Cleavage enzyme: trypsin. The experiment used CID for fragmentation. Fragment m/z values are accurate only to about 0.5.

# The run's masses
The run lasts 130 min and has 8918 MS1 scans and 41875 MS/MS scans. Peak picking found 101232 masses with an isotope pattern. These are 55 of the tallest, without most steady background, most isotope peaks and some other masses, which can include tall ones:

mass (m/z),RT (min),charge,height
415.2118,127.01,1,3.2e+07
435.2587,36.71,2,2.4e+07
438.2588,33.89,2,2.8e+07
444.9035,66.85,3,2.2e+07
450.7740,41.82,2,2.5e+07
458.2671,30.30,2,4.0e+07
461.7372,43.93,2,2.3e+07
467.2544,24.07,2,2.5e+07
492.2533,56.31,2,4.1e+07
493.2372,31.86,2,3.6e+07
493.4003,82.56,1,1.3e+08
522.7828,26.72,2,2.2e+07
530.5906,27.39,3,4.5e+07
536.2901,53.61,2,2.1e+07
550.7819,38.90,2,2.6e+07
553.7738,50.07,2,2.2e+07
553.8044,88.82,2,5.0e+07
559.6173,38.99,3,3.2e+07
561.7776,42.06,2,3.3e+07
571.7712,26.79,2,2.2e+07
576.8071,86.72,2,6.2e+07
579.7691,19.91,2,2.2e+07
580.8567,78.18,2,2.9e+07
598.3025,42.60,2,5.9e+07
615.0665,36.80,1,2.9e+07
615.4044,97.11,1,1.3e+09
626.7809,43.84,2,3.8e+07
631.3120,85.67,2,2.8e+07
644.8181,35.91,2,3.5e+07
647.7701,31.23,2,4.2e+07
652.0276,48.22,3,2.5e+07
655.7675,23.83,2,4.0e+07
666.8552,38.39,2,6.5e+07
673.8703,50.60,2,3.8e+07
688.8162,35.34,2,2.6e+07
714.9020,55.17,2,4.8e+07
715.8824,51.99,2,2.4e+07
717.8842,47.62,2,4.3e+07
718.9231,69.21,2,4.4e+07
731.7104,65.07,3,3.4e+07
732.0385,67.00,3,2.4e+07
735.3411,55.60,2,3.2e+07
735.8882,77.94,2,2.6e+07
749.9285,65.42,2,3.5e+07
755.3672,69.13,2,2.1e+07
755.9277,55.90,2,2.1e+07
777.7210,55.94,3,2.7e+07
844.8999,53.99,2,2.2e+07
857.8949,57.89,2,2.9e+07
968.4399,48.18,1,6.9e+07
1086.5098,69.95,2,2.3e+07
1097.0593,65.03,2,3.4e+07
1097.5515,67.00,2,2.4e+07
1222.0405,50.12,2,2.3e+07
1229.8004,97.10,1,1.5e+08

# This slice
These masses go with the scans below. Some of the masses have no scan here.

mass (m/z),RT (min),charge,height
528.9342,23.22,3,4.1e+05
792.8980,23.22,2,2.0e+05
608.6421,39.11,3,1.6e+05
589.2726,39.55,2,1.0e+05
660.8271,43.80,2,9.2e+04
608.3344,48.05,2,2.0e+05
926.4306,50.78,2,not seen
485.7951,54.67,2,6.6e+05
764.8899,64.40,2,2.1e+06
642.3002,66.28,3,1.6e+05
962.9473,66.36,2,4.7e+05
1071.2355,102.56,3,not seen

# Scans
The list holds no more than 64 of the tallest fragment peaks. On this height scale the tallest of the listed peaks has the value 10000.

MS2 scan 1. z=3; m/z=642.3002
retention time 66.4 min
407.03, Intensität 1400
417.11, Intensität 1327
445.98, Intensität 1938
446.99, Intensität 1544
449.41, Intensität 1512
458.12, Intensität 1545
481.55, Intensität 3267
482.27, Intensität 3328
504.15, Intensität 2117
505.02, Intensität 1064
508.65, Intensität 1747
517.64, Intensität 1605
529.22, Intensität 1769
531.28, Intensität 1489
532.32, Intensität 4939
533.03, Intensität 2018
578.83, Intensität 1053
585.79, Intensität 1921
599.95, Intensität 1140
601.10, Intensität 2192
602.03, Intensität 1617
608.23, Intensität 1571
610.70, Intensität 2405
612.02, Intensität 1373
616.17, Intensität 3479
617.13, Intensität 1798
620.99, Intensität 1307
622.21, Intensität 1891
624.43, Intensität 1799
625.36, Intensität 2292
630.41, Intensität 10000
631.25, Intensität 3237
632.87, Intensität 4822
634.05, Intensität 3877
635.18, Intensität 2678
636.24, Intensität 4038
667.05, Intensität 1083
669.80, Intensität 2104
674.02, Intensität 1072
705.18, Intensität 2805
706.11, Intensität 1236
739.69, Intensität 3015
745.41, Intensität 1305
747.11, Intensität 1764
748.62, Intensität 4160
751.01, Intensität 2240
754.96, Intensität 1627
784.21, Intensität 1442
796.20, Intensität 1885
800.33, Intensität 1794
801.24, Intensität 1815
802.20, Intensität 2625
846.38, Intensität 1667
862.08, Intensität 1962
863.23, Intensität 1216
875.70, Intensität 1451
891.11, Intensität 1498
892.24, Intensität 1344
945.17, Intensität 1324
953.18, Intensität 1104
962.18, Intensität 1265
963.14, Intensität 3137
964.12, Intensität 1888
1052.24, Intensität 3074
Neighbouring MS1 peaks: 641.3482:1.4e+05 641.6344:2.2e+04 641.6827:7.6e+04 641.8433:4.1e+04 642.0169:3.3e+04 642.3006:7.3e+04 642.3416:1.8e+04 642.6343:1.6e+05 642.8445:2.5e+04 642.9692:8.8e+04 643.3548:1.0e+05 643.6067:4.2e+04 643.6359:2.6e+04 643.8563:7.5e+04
Interpreted peaks:
407.03,b3
417.11,y3
445.98,b8^2+ or b4-H2O
481.55,b9^2+
482.27,y8^2+
504.15,y4
517.64,y9^2+
532.32,b10^2+
610.70,y10^2+
616.17,b6-H2O
617.13,b6-H2O M+1
636.24,prec-H2O^3+
705.18,b7
706.11,b7 M+1
747.11,y6
754.96,b14^2+
862.08,y7
863.23,y7 M+1
875.70,b16^2+
891.11,b8
962.18,b9
963.14,y8
964.12,y8 M+1
Likeliest peptide: C(+57.02)FVGGLAWATDDQSLER (firm)

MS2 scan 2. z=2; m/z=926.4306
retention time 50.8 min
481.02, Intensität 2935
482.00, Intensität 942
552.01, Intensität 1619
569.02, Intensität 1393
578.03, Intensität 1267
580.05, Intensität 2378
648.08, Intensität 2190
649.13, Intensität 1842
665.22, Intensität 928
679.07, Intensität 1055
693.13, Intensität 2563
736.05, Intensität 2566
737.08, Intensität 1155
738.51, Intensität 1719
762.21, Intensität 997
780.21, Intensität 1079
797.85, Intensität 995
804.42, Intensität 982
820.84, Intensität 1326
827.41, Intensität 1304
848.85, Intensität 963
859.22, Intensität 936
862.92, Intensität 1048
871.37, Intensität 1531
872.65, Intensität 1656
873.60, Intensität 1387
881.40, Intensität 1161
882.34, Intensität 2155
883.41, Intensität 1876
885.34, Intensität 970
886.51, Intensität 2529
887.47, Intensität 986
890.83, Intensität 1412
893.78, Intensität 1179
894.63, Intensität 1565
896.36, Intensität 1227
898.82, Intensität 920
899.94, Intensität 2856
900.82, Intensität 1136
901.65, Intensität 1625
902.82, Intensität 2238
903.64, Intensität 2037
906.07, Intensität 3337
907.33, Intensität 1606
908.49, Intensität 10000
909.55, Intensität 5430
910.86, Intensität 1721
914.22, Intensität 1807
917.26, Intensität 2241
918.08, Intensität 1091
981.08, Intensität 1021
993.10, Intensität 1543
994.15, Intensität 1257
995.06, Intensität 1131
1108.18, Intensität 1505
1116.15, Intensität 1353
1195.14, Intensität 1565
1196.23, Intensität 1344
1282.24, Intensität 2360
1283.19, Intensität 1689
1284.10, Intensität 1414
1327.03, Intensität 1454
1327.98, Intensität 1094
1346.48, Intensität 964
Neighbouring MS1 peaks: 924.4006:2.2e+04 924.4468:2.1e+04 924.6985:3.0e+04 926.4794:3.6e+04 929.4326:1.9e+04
Interpreted peaks:
917.26,prec-H2O^2+
Likeliest peptide: AGGAQAISAMAWGTSSC(+57.02)PK with an M+1 precursor (tentative)

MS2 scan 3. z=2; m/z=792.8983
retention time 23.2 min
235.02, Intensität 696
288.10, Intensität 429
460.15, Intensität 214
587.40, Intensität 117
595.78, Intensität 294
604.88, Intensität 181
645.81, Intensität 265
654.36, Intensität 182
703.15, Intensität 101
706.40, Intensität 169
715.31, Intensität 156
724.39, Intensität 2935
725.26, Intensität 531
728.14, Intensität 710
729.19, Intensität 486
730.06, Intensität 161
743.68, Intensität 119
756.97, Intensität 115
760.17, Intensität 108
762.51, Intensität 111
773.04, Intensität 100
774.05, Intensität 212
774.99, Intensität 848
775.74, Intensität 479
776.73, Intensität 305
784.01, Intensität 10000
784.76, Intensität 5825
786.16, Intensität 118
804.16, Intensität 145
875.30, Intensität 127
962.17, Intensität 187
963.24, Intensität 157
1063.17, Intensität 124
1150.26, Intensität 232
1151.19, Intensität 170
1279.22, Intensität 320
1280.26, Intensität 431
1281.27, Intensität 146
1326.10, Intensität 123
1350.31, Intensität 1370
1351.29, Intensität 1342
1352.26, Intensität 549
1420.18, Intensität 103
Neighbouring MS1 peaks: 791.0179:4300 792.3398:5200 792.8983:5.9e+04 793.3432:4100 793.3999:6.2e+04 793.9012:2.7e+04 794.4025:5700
Interpreted peaks:
235.02,b2
288.10,b3-H2O
460.15,y4
703.15,y6
724.39,y14^2+
784.01,prec-H2O^2+
1150.26,y11
1151.19,y11 M+1
1279.22,y12
1350.31,y13
1351.29,y13 M+1
Likeliest peptide: HPAESTSATNETVLK (firm)

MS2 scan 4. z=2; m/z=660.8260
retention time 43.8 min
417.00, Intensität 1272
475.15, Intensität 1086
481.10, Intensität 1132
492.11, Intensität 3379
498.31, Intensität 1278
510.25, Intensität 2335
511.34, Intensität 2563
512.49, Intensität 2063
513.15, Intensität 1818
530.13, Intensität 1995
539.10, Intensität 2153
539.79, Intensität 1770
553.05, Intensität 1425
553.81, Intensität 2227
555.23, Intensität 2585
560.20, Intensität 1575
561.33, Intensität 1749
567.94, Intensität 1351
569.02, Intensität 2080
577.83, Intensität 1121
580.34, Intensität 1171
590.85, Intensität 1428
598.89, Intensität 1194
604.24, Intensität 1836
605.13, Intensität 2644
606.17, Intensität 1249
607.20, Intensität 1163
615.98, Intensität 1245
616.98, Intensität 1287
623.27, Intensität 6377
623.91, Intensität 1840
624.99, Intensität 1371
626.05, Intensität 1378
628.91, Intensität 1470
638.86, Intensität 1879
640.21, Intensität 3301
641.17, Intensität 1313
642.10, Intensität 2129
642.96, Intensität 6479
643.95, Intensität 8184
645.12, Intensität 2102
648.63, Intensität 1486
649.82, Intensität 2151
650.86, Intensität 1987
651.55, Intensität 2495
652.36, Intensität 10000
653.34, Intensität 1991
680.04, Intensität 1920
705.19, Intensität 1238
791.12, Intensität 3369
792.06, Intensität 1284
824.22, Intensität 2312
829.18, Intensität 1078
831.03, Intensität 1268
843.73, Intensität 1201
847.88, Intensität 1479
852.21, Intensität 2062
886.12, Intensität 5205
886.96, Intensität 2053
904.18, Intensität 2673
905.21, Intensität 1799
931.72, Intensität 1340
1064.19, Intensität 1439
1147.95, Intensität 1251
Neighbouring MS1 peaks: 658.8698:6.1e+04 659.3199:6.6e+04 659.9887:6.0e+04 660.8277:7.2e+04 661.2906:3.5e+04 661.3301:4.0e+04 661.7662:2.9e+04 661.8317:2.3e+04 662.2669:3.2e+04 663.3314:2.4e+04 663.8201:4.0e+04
Interpreted peaks:
417.00,b5
492.11,y4
530.13,b6
605.13,y5
606.17,y5 M+1
623.27,y12-H2O^2+
791.12,y7
792.06,y7 M+1
829.18,b9
Likeliest peptide: GGAAC(+57.02)LSVLTDEK (firm)

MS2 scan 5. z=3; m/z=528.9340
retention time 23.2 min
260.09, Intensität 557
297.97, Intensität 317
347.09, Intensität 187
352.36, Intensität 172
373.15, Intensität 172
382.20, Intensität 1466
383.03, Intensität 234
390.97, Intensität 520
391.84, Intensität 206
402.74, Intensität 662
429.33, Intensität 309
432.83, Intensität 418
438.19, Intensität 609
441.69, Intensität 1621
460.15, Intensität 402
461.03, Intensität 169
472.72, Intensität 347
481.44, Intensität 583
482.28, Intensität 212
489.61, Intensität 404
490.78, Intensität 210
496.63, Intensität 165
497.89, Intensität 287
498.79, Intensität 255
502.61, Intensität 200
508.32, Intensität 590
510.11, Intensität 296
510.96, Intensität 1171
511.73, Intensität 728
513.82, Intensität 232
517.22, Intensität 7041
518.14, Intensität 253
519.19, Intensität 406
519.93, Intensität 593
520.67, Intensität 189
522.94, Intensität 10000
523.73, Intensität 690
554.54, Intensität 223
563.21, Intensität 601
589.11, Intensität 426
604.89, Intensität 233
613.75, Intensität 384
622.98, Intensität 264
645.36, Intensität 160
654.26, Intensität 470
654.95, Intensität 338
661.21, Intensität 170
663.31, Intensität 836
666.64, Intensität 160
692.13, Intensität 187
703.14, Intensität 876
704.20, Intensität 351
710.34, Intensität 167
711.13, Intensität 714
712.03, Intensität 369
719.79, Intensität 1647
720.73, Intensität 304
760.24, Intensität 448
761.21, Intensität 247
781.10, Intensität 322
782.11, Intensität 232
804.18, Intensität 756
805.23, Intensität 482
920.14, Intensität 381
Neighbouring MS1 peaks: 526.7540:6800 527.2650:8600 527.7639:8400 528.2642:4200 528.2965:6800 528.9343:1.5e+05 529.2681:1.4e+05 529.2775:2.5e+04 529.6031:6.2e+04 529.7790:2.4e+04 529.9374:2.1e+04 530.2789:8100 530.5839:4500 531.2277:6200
Interpreted peaks:
260.09,y2
382.20,b8-H2O^2+
438.19,y8^2+
441.69,b9^2+
460.15,y4
461.03,y4 M+1
522.94,prec-H2O^3+
589.11,y5
622.98,b6
663.31,b13^2+
703.14,y6
704.20,y6 M+1
719.79,b14^2+
781.10,b8
804.18,y7
805.23,y7 M+1
Likeliest peptide: HPAESTSATNETVLK (firm)

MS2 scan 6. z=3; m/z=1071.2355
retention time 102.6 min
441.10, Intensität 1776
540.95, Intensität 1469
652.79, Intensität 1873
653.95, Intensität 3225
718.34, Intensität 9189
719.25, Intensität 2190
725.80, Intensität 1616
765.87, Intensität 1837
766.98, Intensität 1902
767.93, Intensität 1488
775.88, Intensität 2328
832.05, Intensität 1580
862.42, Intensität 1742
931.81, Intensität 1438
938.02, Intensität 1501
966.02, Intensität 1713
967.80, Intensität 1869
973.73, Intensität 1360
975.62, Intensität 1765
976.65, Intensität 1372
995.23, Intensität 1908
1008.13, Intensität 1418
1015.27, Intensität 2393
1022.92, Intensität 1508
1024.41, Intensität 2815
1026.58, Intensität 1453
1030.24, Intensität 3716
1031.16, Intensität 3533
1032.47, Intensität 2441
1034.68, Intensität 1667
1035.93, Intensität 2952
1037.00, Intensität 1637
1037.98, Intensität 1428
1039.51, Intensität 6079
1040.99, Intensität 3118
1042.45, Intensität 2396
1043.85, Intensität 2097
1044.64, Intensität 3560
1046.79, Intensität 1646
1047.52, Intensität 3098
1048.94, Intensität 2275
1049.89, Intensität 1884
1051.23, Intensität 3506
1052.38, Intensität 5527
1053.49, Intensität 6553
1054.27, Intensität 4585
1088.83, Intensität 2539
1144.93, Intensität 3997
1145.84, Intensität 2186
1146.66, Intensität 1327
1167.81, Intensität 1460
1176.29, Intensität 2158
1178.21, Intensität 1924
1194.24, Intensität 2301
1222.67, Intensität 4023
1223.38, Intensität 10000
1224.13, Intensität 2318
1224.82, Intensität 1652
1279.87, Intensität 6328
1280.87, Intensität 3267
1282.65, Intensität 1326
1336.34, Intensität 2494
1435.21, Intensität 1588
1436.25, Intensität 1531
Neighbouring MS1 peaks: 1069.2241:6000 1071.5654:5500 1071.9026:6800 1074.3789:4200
Interpreted peaks:
718.34,b15^2+
765.87,b16-H2O^2+
775.88,y14^2+
1088.83,y20^2+
1144.93,y21^2+
1223.38,y23^2+
1279.87,y24^2+
1282.65,b25-H2O^2+
1336.34,y25^2+
Likeliest peptide: N(+0.98)GGPVDIIGVLDNGLLIDPHDQQSIADALLK (fair)

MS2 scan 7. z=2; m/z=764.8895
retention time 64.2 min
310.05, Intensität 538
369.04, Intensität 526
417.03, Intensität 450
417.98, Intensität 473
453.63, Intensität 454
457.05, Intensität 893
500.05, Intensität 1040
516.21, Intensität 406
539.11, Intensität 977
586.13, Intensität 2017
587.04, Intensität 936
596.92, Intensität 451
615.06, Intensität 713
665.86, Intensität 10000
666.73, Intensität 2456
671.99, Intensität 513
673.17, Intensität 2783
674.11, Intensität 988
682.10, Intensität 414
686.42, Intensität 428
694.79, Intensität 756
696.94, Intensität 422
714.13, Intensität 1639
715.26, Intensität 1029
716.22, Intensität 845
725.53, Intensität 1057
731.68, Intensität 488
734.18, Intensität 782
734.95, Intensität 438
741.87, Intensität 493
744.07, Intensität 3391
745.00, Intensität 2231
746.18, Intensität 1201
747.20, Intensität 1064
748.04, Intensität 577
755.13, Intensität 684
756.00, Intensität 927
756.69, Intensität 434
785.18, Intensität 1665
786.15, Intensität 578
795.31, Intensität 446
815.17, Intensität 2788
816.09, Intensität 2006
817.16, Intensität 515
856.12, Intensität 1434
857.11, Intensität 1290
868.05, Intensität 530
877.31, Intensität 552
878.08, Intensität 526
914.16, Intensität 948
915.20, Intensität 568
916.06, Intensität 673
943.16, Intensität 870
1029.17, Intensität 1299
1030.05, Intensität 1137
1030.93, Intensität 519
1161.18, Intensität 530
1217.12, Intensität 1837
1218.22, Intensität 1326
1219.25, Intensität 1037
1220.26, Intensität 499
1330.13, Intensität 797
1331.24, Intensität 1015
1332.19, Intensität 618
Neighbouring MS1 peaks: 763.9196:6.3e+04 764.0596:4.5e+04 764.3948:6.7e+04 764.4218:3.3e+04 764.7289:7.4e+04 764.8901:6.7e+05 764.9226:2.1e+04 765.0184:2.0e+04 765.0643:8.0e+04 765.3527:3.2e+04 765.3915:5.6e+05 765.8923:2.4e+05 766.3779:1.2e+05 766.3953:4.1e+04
Interpreted peaks:
310.05,y2
369.04,b4
457.05,y3
500.05,b5
586.13,y4
615.06,b6
665.86,y12^2+
673.17,y5
674.11,y5 M+1
714.13,b7
744.07,y6
785.18,b8
786.15,b8 M+1
815.17,y7
856.12,b9
914.16,y8
915.20,y8 M+1
943.16,b10
1029.17,y9
1217.12,y11
1218.22,y11 M+1
Likeliest peptide: VVIGMDVAASEFYK (firm)

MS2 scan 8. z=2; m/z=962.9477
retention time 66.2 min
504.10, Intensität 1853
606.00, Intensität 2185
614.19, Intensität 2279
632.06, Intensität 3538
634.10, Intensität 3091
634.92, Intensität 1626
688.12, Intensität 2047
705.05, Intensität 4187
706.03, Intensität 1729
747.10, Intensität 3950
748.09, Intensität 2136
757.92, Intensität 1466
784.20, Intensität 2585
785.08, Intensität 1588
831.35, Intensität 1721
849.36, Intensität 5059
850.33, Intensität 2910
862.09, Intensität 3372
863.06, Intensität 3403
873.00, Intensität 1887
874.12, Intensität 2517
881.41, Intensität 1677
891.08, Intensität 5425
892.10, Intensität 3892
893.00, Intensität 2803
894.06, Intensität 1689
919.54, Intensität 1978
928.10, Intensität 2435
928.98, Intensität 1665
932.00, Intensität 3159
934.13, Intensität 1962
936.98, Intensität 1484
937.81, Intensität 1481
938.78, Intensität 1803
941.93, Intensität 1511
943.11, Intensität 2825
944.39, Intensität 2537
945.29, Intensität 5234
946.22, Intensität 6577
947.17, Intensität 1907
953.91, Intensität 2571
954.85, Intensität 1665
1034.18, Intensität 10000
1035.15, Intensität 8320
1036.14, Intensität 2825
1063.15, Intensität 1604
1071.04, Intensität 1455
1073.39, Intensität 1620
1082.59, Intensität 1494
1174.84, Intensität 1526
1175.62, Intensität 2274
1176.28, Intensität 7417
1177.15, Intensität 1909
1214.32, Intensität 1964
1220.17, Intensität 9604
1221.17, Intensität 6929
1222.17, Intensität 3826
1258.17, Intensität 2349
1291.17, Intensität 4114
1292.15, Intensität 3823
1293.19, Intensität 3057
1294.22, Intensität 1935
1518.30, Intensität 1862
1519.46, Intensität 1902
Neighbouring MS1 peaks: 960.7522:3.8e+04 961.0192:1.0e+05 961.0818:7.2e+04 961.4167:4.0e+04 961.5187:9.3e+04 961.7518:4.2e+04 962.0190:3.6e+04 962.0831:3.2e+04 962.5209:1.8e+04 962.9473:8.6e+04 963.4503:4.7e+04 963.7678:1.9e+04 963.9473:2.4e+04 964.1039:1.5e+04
The same neutral mass as scan 1, at another charge and at about the same time. Shared peaks include that scan's b7, b8, y4, y6 and y7.
Interpreted peaks:
504.10,y4
606.00,a6
632.06,y5
634.10,b6
634.92,b6 M+1
705.05,b7
706.03,b7 M+1
747.10,y6
748.09,y6 M+1
862.09,y7
891.08,b8
892.10,b8 M+1
953.91,prec-H2O^2+
1034.18,y9
1035.15,y9 M+1
1063.15,b10
1220.17,y10
1221.17,y10 M+1
1291.17,y11
1292.15,y11 M+1
1518.30,y14
1519.46,y14 M+1
Likeliest peptide: C(+57.02)FVGGLAWATDDQSLER (firm)

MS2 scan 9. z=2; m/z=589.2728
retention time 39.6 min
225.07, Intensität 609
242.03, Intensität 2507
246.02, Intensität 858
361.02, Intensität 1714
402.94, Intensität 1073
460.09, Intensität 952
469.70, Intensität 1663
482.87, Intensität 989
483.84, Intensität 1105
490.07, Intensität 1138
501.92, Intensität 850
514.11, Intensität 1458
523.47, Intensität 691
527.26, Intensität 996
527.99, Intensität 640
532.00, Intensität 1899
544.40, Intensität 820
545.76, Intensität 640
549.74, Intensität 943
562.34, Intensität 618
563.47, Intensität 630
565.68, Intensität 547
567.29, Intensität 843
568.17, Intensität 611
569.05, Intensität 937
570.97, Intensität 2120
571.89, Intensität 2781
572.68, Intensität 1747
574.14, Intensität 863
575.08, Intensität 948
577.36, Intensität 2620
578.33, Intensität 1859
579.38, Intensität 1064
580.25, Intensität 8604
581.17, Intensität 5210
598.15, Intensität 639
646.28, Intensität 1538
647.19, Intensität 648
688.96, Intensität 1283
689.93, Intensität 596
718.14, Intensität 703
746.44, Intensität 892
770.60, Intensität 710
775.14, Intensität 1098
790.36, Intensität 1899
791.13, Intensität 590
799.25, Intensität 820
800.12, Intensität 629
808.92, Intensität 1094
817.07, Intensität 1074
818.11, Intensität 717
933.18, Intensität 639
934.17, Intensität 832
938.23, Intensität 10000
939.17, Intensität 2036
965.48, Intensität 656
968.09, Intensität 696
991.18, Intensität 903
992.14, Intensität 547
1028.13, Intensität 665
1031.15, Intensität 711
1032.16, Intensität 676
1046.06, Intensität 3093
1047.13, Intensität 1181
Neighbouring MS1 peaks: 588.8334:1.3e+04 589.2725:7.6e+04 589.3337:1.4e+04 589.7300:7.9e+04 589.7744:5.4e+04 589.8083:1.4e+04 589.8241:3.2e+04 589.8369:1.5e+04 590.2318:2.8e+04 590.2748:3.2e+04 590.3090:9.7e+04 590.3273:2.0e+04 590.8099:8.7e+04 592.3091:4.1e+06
Interpreted peaks:
246.02,y2
361.02,y3
402.94,b4
460.09,y4
514.11,b5-H2O
532.00,b5
580.25,prec-H2O^2+
646.28,y5
647.19,y5 M+1
718.14,b6
775.14,y6
799.25,b7-H2O
817.07,b7
818.11,b7 M+1
991.18,y8
992.14,y8 M+1
1031.15,b9
Likeliest peptide: GEDTEWVDVK (firm)

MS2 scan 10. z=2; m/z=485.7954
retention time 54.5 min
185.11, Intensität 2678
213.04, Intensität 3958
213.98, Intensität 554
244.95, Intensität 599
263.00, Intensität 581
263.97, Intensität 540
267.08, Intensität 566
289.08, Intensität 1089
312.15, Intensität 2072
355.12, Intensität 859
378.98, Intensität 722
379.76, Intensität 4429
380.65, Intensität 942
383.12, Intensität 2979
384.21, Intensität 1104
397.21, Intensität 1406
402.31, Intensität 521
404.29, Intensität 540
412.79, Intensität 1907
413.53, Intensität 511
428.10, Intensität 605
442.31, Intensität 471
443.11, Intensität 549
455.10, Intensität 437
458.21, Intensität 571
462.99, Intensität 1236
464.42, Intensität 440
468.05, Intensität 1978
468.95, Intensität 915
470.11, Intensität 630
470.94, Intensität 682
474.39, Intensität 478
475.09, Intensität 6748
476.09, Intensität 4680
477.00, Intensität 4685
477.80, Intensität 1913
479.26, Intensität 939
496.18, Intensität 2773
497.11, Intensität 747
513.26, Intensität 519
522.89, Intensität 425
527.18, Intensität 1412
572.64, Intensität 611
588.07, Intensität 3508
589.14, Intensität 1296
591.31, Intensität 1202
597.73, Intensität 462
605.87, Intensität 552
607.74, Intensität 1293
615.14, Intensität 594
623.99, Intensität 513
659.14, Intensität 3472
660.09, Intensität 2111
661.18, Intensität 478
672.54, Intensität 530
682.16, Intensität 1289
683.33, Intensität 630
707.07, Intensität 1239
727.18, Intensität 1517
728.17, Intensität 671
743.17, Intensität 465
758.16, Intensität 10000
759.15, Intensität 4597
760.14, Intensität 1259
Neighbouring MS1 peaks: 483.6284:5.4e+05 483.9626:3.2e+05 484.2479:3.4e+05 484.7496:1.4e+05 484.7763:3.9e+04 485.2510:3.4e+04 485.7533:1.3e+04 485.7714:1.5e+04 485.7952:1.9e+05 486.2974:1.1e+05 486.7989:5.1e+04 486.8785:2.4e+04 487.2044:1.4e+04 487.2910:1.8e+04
Interpreted peaks:
185.11,a2
213.04,b2
289.08,y2
312.15,b3
379.76,y6^2+
383.12,b4
384.21,b4 M+1
475.09,y3
477.00,prec-H2O^2+
496.18,b5
497.11,b5 M+1
588.07,y4
589.14,y4 M+1
659.14,y5
682.16,b6
683.33,b6 M+1
758.16,y6
759.15,y6 M+1
Likeliest peptide: LVVALWNR (firm)

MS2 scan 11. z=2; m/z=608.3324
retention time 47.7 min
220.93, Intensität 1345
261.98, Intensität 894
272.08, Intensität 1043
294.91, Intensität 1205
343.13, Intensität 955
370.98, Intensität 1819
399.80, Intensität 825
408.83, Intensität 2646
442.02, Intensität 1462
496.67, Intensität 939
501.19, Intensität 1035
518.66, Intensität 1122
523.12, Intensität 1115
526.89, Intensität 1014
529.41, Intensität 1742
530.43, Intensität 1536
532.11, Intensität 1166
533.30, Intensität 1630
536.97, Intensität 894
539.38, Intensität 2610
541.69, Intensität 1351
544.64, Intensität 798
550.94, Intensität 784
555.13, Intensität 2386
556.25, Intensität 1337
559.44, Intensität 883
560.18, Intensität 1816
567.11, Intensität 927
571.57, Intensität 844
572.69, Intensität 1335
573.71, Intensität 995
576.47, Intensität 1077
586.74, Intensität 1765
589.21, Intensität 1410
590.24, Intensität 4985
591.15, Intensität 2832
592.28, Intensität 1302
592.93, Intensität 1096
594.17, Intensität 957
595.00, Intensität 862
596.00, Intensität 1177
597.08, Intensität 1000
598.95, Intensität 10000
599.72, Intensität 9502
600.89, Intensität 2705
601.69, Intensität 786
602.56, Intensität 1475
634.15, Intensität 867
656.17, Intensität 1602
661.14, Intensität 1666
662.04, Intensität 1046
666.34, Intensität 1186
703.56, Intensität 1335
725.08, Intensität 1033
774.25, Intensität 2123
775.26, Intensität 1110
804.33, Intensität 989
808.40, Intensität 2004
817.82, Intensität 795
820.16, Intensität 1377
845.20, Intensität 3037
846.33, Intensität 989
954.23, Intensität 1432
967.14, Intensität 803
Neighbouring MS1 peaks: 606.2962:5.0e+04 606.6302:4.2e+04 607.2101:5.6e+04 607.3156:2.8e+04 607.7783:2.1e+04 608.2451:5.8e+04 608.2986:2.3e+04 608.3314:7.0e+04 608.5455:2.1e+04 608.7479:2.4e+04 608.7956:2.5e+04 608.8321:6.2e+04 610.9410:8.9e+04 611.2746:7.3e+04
Interpreted peaks:
261.98,y2
272.08,b3
370.98,b4
442.02,b5
555.13,b6
560.18,y5
598.95,prec-H2O^2+
656.17,b7
661.14,y6
774.25,y7
775.26,y7 M+1
845.20,y8
846.33,y8 M+1
Likeliest peptide: GDVVAITNALDK (firm)

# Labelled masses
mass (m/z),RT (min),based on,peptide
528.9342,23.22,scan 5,HPAESTSATNETVLK
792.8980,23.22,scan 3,HPAESTSATNETVLK
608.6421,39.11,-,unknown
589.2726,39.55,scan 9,GEDTEWVDVK
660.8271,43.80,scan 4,GGAAC(+57.02)LSVLTDEK
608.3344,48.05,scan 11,GDVVAITNALDK
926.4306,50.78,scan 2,AGGAQAISAMAWGTSSC(+57.02)PK with an M+1 precursor (only a guess)
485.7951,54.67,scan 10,LVVALWNR
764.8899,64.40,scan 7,VVIGMDVAASEFYK
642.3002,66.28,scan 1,C(+57.02)FVGGLAWATDDQSLER
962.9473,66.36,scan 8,C(+57.02)FVGGLAWATDDQSLER
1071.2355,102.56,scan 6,N(+0.98)GGPVDIIGVLDNGLLIDPHDQQSIADALLK (uncertain)